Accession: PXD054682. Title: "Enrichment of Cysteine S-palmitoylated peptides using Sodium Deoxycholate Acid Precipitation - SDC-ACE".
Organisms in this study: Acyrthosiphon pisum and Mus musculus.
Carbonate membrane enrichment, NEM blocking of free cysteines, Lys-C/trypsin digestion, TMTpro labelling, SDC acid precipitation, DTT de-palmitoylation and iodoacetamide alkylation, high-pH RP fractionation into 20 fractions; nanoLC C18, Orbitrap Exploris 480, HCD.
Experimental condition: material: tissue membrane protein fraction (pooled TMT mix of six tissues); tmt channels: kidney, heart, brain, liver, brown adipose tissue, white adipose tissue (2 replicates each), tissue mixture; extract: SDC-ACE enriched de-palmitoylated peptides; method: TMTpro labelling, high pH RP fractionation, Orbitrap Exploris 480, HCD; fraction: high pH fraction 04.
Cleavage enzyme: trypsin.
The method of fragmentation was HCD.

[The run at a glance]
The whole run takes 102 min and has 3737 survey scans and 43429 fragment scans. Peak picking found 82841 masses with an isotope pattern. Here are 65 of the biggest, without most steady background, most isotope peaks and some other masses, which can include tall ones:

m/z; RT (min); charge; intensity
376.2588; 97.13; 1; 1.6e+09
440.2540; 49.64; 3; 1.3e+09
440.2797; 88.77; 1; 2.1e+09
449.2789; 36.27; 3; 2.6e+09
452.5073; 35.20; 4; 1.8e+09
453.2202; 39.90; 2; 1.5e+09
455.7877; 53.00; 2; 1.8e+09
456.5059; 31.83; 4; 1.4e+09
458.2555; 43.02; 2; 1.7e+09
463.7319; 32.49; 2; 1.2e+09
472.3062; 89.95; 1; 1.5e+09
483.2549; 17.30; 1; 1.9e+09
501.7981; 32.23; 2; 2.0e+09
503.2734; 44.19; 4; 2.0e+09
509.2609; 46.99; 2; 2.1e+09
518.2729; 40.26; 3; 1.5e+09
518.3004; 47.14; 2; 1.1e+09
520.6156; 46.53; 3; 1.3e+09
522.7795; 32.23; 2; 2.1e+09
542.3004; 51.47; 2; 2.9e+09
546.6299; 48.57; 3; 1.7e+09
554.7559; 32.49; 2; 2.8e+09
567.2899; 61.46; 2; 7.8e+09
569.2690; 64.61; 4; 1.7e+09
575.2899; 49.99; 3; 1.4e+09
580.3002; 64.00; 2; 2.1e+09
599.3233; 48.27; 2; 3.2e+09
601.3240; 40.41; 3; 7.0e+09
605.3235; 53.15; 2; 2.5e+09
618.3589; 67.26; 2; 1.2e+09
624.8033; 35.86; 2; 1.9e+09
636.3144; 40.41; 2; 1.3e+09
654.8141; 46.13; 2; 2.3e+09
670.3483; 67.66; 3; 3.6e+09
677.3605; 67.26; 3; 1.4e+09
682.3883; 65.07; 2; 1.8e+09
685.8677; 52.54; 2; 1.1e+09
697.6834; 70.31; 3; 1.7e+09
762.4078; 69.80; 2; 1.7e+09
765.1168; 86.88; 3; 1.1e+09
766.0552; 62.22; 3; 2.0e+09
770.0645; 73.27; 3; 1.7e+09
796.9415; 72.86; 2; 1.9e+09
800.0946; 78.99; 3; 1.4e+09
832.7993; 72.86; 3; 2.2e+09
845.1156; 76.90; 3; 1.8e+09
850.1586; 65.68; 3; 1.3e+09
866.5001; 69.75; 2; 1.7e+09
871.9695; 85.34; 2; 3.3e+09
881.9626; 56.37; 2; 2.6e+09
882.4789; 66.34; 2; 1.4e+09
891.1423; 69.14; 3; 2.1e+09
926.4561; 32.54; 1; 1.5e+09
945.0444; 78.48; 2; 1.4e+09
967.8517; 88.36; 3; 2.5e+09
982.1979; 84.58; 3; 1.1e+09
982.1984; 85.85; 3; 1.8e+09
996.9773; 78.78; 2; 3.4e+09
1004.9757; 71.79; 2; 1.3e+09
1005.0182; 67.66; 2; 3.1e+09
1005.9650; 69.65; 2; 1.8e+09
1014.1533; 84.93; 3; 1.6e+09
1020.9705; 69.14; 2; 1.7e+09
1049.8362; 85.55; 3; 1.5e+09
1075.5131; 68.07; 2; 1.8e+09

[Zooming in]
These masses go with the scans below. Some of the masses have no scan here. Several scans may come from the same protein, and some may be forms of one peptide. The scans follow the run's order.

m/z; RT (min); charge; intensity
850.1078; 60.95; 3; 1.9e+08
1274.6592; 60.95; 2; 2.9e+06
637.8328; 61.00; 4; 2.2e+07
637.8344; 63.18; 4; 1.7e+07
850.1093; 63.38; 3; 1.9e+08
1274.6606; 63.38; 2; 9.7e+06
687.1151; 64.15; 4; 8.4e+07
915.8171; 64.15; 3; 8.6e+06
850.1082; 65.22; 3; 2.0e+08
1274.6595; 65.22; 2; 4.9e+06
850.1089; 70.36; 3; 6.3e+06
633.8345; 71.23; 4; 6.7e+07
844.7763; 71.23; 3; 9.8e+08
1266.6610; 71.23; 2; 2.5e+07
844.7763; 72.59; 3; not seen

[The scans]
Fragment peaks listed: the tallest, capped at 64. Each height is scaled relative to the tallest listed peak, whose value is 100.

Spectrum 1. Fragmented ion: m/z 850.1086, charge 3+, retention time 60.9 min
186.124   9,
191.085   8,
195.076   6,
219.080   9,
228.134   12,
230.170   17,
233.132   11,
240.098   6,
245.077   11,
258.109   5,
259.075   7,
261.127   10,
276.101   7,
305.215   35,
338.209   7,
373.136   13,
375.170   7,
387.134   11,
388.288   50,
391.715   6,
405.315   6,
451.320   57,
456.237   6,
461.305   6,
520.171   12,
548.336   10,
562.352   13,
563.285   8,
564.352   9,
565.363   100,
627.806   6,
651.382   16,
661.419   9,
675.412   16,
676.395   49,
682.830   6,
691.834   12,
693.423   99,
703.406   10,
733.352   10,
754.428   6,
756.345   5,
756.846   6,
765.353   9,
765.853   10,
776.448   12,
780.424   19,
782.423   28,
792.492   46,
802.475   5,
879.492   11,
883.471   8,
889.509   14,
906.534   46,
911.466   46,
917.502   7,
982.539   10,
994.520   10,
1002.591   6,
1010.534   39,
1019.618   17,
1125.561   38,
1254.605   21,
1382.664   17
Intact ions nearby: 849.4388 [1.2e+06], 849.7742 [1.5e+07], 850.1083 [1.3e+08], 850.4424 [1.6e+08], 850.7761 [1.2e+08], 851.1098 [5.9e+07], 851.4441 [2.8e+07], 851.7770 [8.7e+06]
Annotation: y1 +K(+304.21) 451.320, y2 +N 565.363, y3 +Q 693.423, y4 +V 792.492, y5 +N 906.534, y6 +L 1019.618, b2 +MS 219.080, b4 +MK(+304.21) 782.423, b4++ 391.715, b5 +E 911.466, b5++ 456.237, b6 +V 1010.534, b7 +D 1125.561, b7++ 563.285, b8 +E 1254.605, b8++ 627.806, b9 +Q 1382.664, b9++ 691.834, b10++ +M(+15.99) 765.353, y2-NH3 548.336, y3-H2O 675.412, y3-NH3 676.395, y5-NH3 889.509, y6-NH3 1002.591, b9-H2O++ 682.830, b10-H2O++ 756.345, b10-NH3++ 756.846, a2 191.085, a4 754.428, a5 883.471, a6 982.539, internal LN 228.134, internal M(+15.99)L-CO 233.132, internal EQ-H2O 240.098, internal DE 245.077, internal EQ 258.109, internal M(+15.99)L 261.127, internal QM(+15.99) 276.101, internal DEQ 373.136, internal M(+15.99)LN 375.170, internal DEQM(+15.99) 520.171, internal K(+304.21)E 562.352, internal MK(+304.21) 564.352, internal SMK(+304.21) 651.382, internal K(+304.21)EV 661.419, internal K(+304.21)EVD 776.448, internal SMK(+304.21)E 780.424, whole tag 305.215, b10++ M+1 765.853
Proposed sequence: MSMK(+304.21)EVDEQM(+15.99)LNVQNK(+304.21) (99%)

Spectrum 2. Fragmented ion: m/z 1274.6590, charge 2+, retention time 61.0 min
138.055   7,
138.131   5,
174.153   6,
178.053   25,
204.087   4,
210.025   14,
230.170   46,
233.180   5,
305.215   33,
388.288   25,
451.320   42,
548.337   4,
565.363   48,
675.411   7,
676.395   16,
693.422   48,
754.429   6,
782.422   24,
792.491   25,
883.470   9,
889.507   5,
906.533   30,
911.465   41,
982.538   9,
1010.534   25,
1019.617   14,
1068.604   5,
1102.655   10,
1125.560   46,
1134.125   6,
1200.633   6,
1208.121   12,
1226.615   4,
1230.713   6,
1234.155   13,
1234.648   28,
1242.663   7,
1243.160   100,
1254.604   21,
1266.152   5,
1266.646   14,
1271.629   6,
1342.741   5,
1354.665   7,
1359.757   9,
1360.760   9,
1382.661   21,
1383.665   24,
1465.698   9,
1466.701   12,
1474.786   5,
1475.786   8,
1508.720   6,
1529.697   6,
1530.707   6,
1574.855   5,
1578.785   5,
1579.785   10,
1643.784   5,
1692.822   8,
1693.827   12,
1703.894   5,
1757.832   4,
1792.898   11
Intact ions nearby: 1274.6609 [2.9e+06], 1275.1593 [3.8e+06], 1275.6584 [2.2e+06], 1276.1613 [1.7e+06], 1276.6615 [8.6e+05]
Same neutral mass as scan 1, in a different charge state and at about the same time. Recurring here: scan 1's b8, b9, y1, y2, y3, y4, y5 and y6.
Annotation: y1 +K(+304.21) 451.320, y2 +N 565.363, y3 +Q 693.422, y4 +V 792.491, y5 +N 906.533, y6 +L 1019.617, b4 782.422, b5 +E 911.465, b6 +V 1010.534, b7 +D 1125.560, b8 +E 1254.604, b9 +Q 1382.661, b10 +M(+15.99) 1529.697, y2-NH3 548.337, y3-H2O 675.411, y3-NH3 676.395, y5-NH3 889.507, y7-CH4SO 1102.655, y8-CH4SO 1230.713, y9-CH4SO 1359.757, y10-CH4SO 1474.786, y15-NH3++ 1200.633, b10-CH4SO 1465.698, b11-CH4SO 1578.785, b12-CH4SO 1692.822, a4 754.429, a5 883.470, a6 982.538, a8 1226.615, a9 1354.665, precursor-CH4SO++ 1242.663, precursor-NH3++ 1266.152, whole tag 305.215, precursor-NH3++ M+1 1266.646, y9-CH4SO M+1 1360.760, b9 M+1 1383.665, b10-CH4SO M+1 1466.701, y10-CH4SO M+1 1475.786, b10 M+1 1530.707, b12-CH4SO M+1 1693.827
Proposed sequence: MSMK(+304.21)EVDEQM(+15.99)LNVQNK(+304.21) (99%)

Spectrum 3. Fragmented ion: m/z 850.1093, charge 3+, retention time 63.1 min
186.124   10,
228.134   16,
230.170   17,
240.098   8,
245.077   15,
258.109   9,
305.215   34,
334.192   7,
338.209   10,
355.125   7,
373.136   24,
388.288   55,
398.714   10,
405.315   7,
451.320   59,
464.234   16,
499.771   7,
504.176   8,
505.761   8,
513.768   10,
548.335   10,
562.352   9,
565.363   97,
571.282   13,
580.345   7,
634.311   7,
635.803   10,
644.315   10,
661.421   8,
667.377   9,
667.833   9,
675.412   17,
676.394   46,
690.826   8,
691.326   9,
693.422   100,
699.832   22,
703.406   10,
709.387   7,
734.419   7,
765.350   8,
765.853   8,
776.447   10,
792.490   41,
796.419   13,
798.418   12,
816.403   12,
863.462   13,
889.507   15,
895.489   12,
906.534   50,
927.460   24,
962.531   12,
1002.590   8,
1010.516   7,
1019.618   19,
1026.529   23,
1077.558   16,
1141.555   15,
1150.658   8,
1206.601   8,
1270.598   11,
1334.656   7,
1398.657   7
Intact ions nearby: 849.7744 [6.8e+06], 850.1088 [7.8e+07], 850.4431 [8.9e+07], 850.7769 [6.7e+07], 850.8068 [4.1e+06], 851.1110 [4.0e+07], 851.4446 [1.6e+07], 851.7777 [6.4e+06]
The same precursor as scan 1, but 2 min later. A modification may sit on another residue here, which would move the fragments between the two sites. Shared peaks include that scan's b10++, y1, y2, y3, y4, y5 and y6.
Annotation: y1 +K(+304.21) 451.320, y2 +N 565.363, y3 +Q 693.422, y4 +V 792.490, y5 +N 906.534, y6 +L 1019.618, y7 +M 1150.658, b4 798.418, b5 +E 927.460, b5++ 464.234, b6 +V 1026.529, b6++ 513.768, b7 +D 1141.555, b7++ 571.282, b8 +E 1270.598, b8++ 635.803, b9 +Q 1398.657, b9++ 699.832, b10++ +M 765.350, y2-NH3 548.335, y3-H2O 675.412, y3-NH3 676.394, y5-NH3 889.507, y6-NH3 1002.590, b4-CH4SO 734.419, b5-CH4SO 863.462, b6-CH4SO 962.531, b7-CH4SO 1077.558, b8-CH4SO 1206.601, b9-CH4SO 1334.656, b9-H2O++ 690.826, internal LN 228.134, internal EQ-H2O 240.098, internal DE 245.077, internal EQ 258.109, internal DEQ-H2O 355.125, internal DEQ 373.136, internal DEQM 504.176, internal K(+304.21)E 562.352, internal K(+304.21)EV 661.421, internal K(+304.21)EVD 776.447, whole tag 305.215, b9-H2O++ M+1 691.326, b10++ M+1 765.853
Proposed sequence: M(+15.99)SMK(+304.21)EVDEQMLNVQNK(+304.21) (70%); MSM(+15.99)K(+304.21)EVDEQMLNVQNK(+304.21) (30%)
Same sequence; the site is what is uncertain.

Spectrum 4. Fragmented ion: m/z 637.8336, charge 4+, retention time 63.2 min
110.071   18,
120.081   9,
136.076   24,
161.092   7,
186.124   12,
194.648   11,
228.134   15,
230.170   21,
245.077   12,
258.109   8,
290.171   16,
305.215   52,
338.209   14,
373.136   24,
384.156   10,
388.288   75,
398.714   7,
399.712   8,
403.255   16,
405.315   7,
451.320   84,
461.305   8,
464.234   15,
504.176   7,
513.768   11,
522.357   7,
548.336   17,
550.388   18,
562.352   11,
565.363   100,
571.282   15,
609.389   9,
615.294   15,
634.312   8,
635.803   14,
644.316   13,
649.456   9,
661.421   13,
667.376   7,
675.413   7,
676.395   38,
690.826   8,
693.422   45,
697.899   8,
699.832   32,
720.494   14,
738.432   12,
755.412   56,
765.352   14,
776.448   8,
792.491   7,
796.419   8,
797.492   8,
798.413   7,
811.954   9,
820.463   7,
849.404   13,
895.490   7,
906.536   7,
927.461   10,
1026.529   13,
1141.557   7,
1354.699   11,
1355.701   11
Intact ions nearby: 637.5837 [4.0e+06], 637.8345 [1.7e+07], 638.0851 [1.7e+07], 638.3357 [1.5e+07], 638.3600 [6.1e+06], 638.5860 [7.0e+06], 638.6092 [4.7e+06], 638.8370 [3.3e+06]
The same neutral mass as scan 1, in a different charge state, but 2 min later. A modification may sit on another residue here, which would move the fragments between the two sites. Shared peaks include scan 1's b10++, y1, y2, y3, y4 and y5.
Annotation: y1 +K(+304.21) 451.320, y2 +N 565.363, y3 +Q 693.422, y4 +V 792.491, y5 +N 906.536, b4 798.413, b4++ 399.712, b5 +E 927.461, b5++ 464.234, b6 +V 1026.529, b6++ 513.768, b7 +D 1141.557, b7++ 571.282, b8++ +E 635.803, b9++ +Q 699.832, b10++ +M 765.352, y2-NH3 548.336, y3-H2O 675.413, y3-NH3 676.395, b9-H2O++ 690.826, internal LN 228.134, internal DE 245.077, internal EQ 258.109, internal DEQ 373.136, internal DEQM 504.176, internal K(+304.21)E 562.352, internal K(+304.21)EV 661.421, internal K(+304.21)EVD 776.448, whole tag 305.215
Proposed sequence: M(+15.99)SMK(+304.21)EVDEQMLNVQNK(+304.21) (70%); MSM(+15.99)K(+304.21)EVDEQMLNVQNK(+304.21) (30%)
Same sequence; the site is what is uncertain.

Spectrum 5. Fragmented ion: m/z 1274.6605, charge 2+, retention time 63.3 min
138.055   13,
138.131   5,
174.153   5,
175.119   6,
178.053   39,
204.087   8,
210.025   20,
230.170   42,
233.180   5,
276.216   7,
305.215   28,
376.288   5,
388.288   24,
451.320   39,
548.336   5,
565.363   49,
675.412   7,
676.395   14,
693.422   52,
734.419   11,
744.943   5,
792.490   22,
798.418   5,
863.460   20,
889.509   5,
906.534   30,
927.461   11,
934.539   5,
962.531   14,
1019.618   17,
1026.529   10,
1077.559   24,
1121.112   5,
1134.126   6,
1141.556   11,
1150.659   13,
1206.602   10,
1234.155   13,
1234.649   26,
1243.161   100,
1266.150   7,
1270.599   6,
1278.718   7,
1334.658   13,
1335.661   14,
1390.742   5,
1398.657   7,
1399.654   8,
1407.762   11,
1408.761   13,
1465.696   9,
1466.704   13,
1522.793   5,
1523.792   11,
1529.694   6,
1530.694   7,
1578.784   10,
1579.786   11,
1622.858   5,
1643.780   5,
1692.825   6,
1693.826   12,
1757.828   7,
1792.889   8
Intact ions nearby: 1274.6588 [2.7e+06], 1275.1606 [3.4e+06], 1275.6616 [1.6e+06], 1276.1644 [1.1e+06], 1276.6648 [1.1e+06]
The same neutral mass as scan 1, in a different charge state, but 2 min later. A modification may sit on another residue here, which would move the fragments between the two sites. Shared peaks include scan 1's y1, y2, y3, y4, y5 and y6.
Annotation: y1 +K(+304.21) 451.320, y2 +N 565.363, y3 +Q 693.422, y4 +V 792.490, y5 +N 906.534, y6 +L 1019.618, y7 +M 1150.659, y8 +Q 1278.718, y9 +E 1407.762, y10 +D 1522.793, b4 798.418, b5 +E 927.461, b6 +V 1026.529, b7 +D 1141.556, b8 +E 1270.599, b9 +Q 1398.657, b10 +M 1529.694, y2-NH3 548.336, y3-H2O 675.412, y3-NH3 676.395, y5-NH3 889.509, y9-NH3 1390.742, b4-CH4SO 734.419, b5-CH4SO 863.460, b6-CH4SO 962.531, b7-CH4SO 1077.559, b8-CH4SO 1206.602, b9-CH4SO 1334.658, b10-CH4SO 1465.696, b11-CH4SO 1578.784, b12-CH4SO 1692.825, precursor-NH3++ 1266.150, whole tag 305.215, b9-CH4SO M+1 1335.661, b9 M+1 1399.654, y9 M+1 1408.761, b10-CH4SO M+1 1466.704, b10 M+1 1530.694, b11-CH4SO M+1 1579.786, b12-CH4SO M+1 1693.826
Proposed sequence: MSM(+15.99)K(+304.21)EVDEQMLNVQNK(+304.21) (70%); M(+15.99)SMK(+304.21)EVDEQMLNVQNK(+304.21) (25%)
Same sequence; the site is what is uncertain.

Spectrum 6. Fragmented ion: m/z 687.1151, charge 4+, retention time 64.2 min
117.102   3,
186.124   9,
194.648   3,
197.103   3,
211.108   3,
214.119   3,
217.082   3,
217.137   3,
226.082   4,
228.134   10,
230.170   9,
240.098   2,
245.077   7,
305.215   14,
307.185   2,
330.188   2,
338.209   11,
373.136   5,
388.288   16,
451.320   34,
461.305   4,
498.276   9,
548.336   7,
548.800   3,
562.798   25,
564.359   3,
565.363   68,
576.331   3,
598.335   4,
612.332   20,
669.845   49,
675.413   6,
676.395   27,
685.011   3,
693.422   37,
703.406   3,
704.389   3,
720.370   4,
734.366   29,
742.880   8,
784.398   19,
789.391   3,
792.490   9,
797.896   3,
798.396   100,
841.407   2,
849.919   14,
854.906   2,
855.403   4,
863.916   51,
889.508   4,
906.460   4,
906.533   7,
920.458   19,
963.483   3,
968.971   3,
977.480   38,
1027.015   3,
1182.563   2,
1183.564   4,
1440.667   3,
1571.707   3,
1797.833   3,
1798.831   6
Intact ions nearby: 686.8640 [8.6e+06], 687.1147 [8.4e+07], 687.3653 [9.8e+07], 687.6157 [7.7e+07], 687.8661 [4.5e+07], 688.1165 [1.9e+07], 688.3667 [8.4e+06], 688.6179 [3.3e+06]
Compared with scan 1, the neutral mass is about 197.13 Da heavier. The peaks in common include scan 1's y1, y2, y3, y4 and y5. Moved by the same mass, divided by the ion's charge: scan 1's b10++ to 863.916 (b12++ here).
Annotation: y1 +K(+304.21) 451.320, y2 +N 565.363, y3 +Q 693.422, y4 +V 792.490, y5 +N 906.533, y9++ 704.389, b6++ 498.276, b7++ +E 562.798, b8++ +V 612.332, b9++ +D 669.845, b10++ +E 734.366, b11++ +Q 798.396, b12++ +M 863.916, b13++ +L 920.458, b14++ +N 977.480, b15++ +V 1027.015, b15+++ 685.011, y2-NH3 548.336, y3-H2O 675.413, y3-NH3 676.395, y5-NH3 889.508, b2-NH3 197.103, b11-H2O++ 789.391, b12-H2O++ 854.906, b12-NH3++ 855.403, b14-NH3++ 968.971, internal NV-CO 186.124, internal NV 214.119, internal DE-CO 217.082, internal LN 228.134, internal DE 245.077, internal DEQ 373.136, whole tag 305.215
Proposed sequence: GRMSMK(+304.21)EVDEQMLNVQNK(+304.21) (99%)

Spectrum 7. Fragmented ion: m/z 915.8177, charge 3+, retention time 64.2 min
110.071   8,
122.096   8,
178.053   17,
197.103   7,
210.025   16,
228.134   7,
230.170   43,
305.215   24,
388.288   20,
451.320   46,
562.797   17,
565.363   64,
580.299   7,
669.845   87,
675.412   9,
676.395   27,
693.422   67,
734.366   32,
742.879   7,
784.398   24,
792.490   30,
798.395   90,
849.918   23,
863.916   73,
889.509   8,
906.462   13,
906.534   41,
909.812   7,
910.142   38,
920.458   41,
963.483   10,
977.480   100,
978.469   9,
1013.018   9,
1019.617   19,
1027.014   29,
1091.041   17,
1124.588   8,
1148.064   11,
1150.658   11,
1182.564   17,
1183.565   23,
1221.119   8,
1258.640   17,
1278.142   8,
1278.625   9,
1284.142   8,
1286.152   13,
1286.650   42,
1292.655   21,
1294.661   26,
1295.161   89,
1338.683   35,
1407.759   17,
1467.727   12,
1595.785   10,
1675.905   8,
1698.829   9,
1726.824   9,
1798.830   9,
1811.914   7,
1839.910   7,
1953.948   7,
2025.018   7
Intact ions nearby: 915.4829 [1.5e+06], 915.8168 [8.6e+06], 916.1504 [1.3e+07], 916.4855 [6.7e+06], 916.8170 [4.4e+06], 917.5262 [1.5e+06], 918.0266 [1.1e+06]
Same neutral mass as scan 6, at another charge and at about the same time. Shared peaks include scan 6's b13++, b14++, b15++, y1, y2, y3, y4 and y5.
Annotation: y1 +K(+304.21) 451.320, y2 +N 565.363, y3 +Q 693.422, y4 +V 792.490, y5 +N 906.534, y6 +L 1019.617, y7 +M 1150.658, y9 +EQ 1407.759, b7 1124.588, b7++ 562.797, b9 +VD 1338.683, b9++ 669.845, b10 +E 1467.727, b10++ 734.366, b11 +Q 1595.785, b11++ 798.395, b12 +M 1726.824, b12++ 863.916, b13 +L 1839.910, b13++ 920.458, b14 +N 1953.948, b14++ 977.480, b15++ +V 1027.014, b16++ +Q 1091.041, b17++ +N 1148.064, y3-H2O 675.412, y3-NH3 676.395, y5-NH3 889.509, b2-NH3 197.103, a12 1698.829, a13 1811.914, precursor-H2O+++ 909.812, precursor-NH3+++ 910.142, internal LN 228.134, whole tag 305.215
Proposed sequence: GRMSMK(+304.21)EVDEQMLNVQNK(+304.21) (99%)

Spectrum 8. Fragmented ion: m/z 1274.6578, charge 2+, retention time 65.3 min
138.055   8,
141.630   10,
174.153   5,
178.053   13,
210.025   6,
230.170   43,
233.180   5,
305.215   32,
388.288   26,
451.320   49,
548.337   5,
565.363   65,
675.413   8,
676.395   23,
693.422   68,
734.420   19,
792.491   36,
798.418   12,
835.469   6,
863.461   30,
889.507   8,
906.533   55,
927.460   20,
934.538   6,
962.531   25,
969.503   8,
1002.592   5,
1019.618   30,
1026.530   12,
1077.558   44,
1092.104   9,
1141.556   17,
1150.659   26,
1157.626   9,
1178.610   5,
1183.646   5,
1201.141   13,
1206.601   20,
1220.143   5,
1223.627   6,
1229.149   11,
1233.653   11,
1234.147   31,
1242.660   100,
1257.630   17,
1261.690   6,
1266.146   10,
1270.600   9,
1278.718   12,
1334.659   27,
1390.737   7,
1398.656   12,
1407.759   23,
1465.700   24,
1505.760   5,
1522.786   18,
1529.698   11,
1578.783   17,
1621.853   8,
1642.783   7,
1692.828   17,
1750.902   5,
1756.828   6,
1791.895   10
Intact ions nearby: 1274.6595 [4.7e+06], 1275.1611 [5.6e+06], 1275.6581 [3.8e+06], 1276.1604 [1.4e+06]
Same precursor as scan 2, but 4 min later. A modification may sit on another residue here, which would move the fragments between the two sites. The peaks in common include scan 2's b10, y1, y2, y3, y4, y5 and y6.
Annotation: y1 +K(+304.21) 451.320, y2 +N 565.363, y3 +Q 693.422, y4 +V 792.491, y5 +N 906.533, y6 +L 1019.618, y7 +M 1150.659, y8 +Q 1278.718, y9 +E 1407.759, y10 +D 1522.786, y11 +V 1621.853, y12 +E 1750.902, y13++ +K(+304.21) 1092.104, y14++ +M 1157.626, y15++ +S 1201.141, b4 798.418, b5 +E 927.460, b6 +V 1026.530, b7 +D 1141.556, b8 +E 1270.600, b9 +Q 1398.656, b10 +M 1529.698, b11 +L 1642.783, b12 +N 1756.828, y2-NH3 548.337, y3-H2O 675.413, y3-NH3 676.395, y5-NH3 889.507, y6-NH3 1002.592, y8-NH3 1261.690, y9-NH3 1390.737, y10-NH3 1505.760, b4-CH4SO 734.420, b5-CH4SO 863.461, b6-CH4SO 962.531, b7-CH4SO 1077.558, b8-CH4SO 1206.601, b9-CH4SO 1334.659, b10-CH4SO 1465.700, b11-CH4SO 1578.783, b12-CH4SO 1692.828, b13-CH4SO 1791.895, precursor-CH4SO++ 1242.660, precursor-NH3++ 1266.146, whole tag 305.215
Proposed sequence: M(+15.99)SMK(+304.21)EVDEQMLNVQNK(+304.21) (80%); MSM(+15.99)K(+304.21)EVDEQMLNVQNK(+304.21) (15%)
Same sequence; the site is what is uncertain.

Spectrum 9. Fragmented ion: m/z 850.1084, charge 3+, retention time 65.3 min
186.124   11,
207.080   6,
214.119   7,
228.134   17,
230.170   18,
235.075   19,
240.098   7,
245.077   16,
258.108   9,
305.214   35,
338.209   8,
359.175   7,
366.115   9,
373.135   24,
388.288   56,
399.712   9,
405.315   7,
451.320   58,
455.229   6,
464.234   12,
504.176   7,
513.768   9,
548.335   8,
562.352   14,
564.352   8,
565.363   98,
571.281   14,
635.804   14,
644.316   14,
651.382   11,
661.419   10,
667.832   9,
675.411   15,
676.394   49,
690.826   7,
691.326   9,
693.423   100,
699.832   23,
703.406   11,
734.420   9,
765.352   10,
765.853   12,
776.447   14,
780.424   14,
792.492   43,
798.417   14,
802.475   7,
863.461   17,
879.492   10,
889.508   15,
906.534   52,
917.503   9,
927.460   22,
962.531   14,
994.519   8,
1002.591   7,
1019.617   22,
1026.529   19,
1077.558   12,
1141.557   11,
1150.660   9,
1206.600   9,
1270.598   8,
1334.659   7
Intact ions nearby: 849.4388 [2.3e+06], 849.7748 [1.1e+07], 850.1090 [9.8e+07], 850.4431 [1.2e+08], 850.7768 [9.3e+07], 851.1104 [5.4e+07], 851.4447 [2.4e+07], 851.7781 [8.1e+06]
The same neutral mass as scan 2, in a different charge state, but 4 min later. A modification may sit on another residue here, which would move the fragments between the two sites. Shared peaks include that scan's y1, y2, y3, y4, y5 and y6.
Annotation: y1 +K(+304.21) 451.320, y2 +N 565.363, y3 +Q 693.423, y4 +V 792.492, y5 +N 906.534, y6 +L 1019.617, y7 +M 1150.660, b2 +M(+15.99)S 235.075, b3 +M 366.115, b4 +K(+304.21) 798.417, b4++ 399.712, b5 +E 927.460, b5++ 464.234, b6 +V 1026.529, b6++ 513.768, b7 +D 1141.557, b7++ 571.281, b8 +E 1270.598, b8++ 635.804, b9++ +Q 699.832, b10++ +M 765.352, y2-NH3 548.335, y3-H2O 675.411, y3-NH3 676.394, y5-NH3 889.508, y6-NH3 1002.591, b4-CH4SO 734.420, b5-CH4SO 863.461, b5-H2O++ 455.229, b6-CH4SO 962.531, b7-CH4SO 1077.558, b8-CH4SO 1206.600, b9-CH4SO 1334.659, b9-H2O++ 690.826, a2 207.080, internal NV-CO 186.124, internal NV 214.119, internal LN 228.134, internal EQ-H2O 240.098, internal DE 245.077, internal EQ 258.108, internal MLN 359.175, internal DEQ 373.135, internal DEQM 504.176, internal K(+304.21)E 562.352, internal MK(+304.21) 564.352, internal SMK(+304.21) 651.382, internal K(+304.21)EV 661.419, internal K(+304.21)EVD 776.447, internal SMK(+304.21)E 780.424, whole tag 305.214, b9-H2O++ M+1 691.326, b10++ M+1 765.853
Proposed sequence: M(+15.99)SMK(+304.21)EVDEQMLNVQNK(+304.21) (98%)

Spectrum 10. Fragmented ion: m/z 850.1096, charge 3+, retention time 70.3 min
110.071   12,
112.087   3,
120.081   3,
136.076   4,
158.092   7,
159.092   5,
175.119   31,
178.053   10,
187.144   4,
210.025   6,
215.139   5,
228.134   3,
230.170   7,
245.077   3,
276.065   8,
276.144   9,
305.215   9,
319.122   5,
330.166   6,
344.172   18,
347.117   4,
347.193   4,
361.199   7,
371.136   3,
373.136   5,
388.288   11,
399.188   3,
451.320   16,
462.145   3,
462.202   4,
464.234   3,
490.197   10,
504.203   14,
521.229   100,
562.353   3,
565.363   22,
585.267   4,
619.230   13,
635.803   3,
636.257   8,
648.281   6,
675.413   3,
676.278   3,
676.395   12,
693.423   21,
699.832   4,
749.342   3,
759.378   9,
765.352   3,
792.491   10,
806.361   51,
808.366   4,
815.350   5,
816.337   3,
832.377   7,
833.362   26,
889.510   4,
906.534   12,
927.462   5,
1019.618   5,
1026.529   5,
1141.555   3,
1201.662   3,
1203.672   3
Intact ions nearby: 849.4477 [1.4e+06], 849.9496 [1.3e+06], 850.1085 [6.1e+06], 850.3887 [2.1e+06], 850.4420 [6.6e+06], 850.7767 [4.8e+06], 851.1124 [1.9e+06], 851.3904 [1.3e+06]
The same precursor as scan 1, but 9 min later. A modification may sit on another residue here, which would move the fragments between the two sites. Recurring here: that scan's b10++, y1, y2, y3, y4, y5 and y6.
Annotation: y1 +K(+304.21) 451.320, y2 +N 565.363, y3 +Q 693.423, y4 +V 792.491, y5 +N 906.534, y6 +L 1019.618, b5 927.462, b5++ 464.234, b6 +V 1026.529, b7 +D 1141.555, b8++ +E 635.803, b9++ +Q 699.832, b10++ +M 765.352, y3-H2O 675.413, y3-NH3 676.395, y5-NH3 889.510, internal DEQ 373.136, whole tag 305.215
Proposed sequence: M(+15.99)SMK(+304.21)EVDEQMLNVQNK(+304.21) (55%); MSM(+15.99)K(+304.21)EVDEQMLNVQNK(+304.21) (45%)
Same sequence; the site is what is uncertain.

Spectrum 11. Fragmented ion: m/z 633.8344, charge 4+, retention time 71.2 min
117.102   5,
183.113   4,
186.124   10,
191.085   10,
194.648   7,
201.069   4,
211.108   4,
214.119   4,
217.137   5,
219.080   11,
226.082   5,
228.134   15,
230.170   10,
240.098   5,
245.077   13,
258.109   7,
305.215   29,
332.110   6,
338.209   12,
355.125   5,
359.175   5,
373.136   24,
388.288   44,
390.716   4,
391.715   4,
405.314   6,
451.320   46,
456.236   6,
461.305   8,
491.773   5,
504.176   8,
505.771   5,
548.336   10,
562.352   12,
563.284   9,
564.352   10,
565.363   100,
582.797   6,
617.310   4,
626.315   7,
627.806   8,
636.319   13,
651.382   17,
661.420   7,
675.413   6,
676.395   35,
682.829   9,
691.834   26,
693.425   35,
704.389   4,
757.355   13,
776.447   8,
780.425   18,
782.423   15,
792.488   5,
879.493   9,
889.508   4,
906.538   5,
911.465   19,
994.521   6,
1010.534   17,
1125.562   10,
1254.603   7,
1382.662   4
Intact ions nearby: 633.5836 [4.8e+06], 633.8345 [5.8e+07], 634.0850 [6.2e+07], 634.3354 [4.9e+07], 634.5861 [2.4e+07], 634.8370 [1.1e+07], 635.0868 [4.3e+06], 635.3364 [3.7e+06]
Compared with scan 9, the neutral mass is about 15.99 Da lighter. Recurring here: that scan's y1, y2, y3, y4 and y5. Moved by the same mass, divided by the ion's charge: that scan's b2 to 219.080, b4 to 782.423, b4++ to 391.715, b5 to 911.465, b5++ to 456.236.
Annotation: y1 +K(+304.21) 451.320, y2 +N 565.363, y3 +Q 693.425, y4 +V 792.488, y5 +N 906.538, y9++ 704.389, b2 +MS 219.080, b4 +MK(+304.21) 782.423, b4++ 391.715, b5 +E 911.465, b5++ 456.236, b6 +V 1010.534, b6++ 505.771, b7 +D 1125.562, b7++ 563.284, b8 +E 1254.603, b8++ 627.806, b9 +Q 1382.662, b9++ 691.834, b10++ +M 757.355, y2-NH3 548.336, y3-H2O 675.413, y3-NH3 676.395, y5-NH3 889.508, b2-H2O 201.069, b3-H2O 332.110, b9-H2O++ 682.829, a2 191.085, internal NV-CO 186.124, internal NV 214.119, internal LN 228.134, internal EQ-H2O 240.098, internal DE 245.077, internal EQ 258.109, internal DEQ-H2O 355.125, internal MLN 359.175, internal DEQ 373.136, internal DEQM 504.176, internal K(+304.21)E 562.352, internal MK(+304.21) 564.352, internal SMK(+304.21) 651.382, internal K(+304.21)EV 661.420, internal K(+304.21)EVD 776.447, internal SMK(+304.21)E 780.425, whole tag 305.215
Proposed sequence: MSMK(+304.21)EVDEQMLNVQNK(+304.21) (99%)

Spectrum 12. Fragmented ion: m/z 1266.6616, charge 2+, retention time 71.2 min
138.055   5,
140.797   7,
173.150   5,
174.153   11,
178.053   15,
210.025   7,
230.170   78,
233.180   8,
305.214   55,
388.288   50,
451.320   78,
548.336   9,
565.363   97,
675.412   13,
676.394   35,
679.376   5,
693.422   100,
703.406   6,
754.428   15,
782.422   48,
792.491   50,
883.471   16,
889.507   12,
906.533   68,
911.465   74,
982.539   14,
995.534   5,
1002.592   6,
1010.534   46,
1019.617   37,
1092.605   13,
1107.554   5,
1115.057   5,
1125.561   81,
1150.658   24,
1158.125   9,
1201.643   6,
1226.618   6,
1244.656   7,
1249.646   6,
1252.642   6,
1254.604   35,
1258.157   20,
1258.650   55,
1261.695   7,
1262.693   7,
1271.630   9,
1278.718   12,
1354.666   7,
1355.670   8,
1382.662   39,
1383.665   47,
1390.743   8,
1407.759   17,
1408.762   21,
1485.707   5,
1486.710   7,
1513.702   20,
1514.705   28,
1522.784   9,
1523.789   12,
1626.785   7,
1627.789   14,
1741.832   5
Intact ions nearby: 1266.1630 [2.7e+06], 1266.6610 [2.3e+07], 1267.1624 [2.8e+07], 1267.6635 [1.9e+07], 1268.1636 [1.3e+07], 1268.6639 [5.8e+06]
The same neutral mass as scan 11, at another charge and at about the same time. Recurring here: scan 11's b7, b8, b9, y1, y2, y3, y4 and y5.
Annotation: y1 +K(+304.21) 451.320, y2 +N 565.363, y3 +Q 693.422, y4 +V 792.491, y5 +N 906.533, y6 +L 1019.617, y7 +M 1150.658, y8 +Q 1278.718, y9 +E 1407.759, y10 +D 1522.784, b4 782.422, b5 +E 911.465, b6 +V 1010.534, b7 +D 1125.561, b8 +E 1254.604, b9 +Q 1382.662, b10 +M 1513.702, b11 +L 1626.785, y2-NH3 548.336, y3-H2O 675.412, y3-NH3 676.394, y5-NH3 889.507, y6-NH3 1002.592, y8-NH3 1261.695, y9-NH3 1390.743, b7-H2O 1107.554, a4 754.428, a5 883.471, a6 982.539, a9 1354.666, a10 1485.707, precursor-NH3++ 1258.157, whole tag 305.214, precursor-NH3++ M+1 1258.650, y8-NH3 M+1 1262.693, a9 M+1 1355.670, b9 M+1 1383.665, y9 M+1 1408.762, a10 M+1 1486.710, b10 M+1 1514.705, y10 M+1 1523.789
Proposed sequence: MSMK(+304.21)EVDEQMLNVQNK(+304.21) (99%)

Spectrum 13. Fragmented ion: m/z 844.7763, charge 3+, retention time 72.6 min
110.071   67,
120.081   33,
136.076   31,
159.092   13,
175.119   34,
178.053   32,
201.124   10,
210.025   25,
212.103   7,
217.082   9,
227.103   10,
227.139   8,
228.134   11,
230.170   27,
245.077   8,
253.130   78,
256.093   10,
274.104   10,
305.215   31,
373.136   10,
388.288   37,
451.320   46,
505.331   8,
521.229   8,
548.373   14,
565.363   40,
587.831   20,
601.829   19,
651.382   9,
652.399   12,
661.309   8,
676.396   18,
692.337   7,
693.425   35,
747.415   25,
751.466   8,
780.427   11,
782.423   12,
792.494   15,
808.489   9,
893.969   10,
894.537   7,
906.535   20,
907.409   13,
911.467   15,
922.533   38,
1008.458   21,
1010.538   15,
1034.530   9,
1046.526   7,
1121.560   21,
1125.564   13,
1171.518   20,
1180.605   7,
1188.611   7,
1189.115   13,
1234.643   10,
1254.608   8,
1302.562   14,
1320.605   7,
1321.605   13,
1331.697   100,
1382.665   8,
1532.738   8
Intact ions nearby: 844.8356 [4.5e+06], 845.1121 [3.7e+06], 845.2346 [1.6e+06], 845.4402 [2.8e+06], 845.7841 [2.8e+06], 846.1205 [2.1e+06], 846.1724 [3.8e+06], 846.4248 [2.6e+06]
The same neutral mass as scan 11, in a different charge state. Recurring here: that scan's b7, b8, b9, y1, y2, y3, y4 and y5.
Annotation: y1 +K(+304.21) 451.320, y2 +N 565.363, y3 +Q 693.425, y4 +V 792.494, y5 +N 906.535, b4 782.423, b5 +E 911.467, b6 +V 1010.538, b7 +D 1125.564, b8 +E 1254.608, b9 +Q 1382.665, y3-NH3 676.396, whole tag 305.215
Proposed sequence: MSMK(+304.21)EVDEQMLNVQNK(+304.21) (98%)

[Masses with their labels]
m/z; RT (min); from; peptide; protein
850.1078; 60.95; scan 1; MSMK(+304.21)EVDEQM(+15.99)LNVQNK(+304.21); Tubb4b (or a close relative)
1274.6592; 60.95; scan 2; MSMK(+304.21)EVDEQM(+15.99)LNVQNK(+304.21); Tubb4b (or a close relative)
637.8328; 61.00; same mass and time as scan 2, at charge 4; MSMK(+304.21)EVDEQM(+15.99)LNVQNK(+304.21); Tubb4b (or a close relative)
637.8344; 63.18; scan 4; M(+15.99)SMK(+304.21)EVDEQMLNVQNK(+304.21) (site uncertain); Tubb4b (or a close relative)
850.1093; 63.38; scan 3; M(+15.99)SMK(+304.21)EVDEQMLNVQNK(+304.21) (site uncertain); Tubb4b (or a close relative)
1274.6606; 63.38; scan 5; MSM(+15.99)K(+304.21)EVDEQMLNVQNK(+304.21) (site uncertain); Tubb4b (or a close relative)
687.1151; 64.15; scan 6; GRMSMK(+304.21)EVDEQMLNVQNK(+304.21); Tubb4b (or a close relative)
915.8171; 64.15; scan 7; GRMSMK(+304.21)EVDEQMLNVQNK(+304.21); Tubb4b (or a close relative)
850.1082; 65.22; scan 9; M(+15.99)SMK(+304.21)EVDEQMLNVQNK(+304.21); Tubb4b (or a close relative)
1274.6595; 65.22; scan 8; M(+15.99)SMK(+304.21)EVDEQMLNVQNK(+304.21) (site uncertain); Tubb4b (or a close relative)
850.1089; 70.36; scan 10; M(+15.99)SMK(+304.21)EVDEQMLNVQNK(+304.21) (site uncertain); Tubb4b (or a close relative)
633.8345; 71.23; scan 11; MSMK(+304.21)EVDEQMLNVQNK(+304.21); Tubb4b (or a close relative)
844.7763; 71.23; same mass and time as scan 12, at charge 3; MSMK(+304.21)EVDEQMLNVQNK(+304.21); Tubb4b (or a close relative)
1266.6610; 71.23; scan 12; MSMK(+304.21)EVDEQMLNVQNK(+304.21); Tubb4b (or a close relative)
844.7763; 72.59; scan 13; MSMK(+304.21)EVDEQMLNVQNK(+304.21); Tubb4b (or a close relative)

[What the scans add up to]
- Scans 1, 2, 3, 4, 5, 6, 7, 8, 9, 10, 11, 12 and 13: 2 peptides of Tubulin beta-4B chain (Tubb4b, P68372). These scans cover residues 319-336 of its 445 residues. Each could also come from a close relative.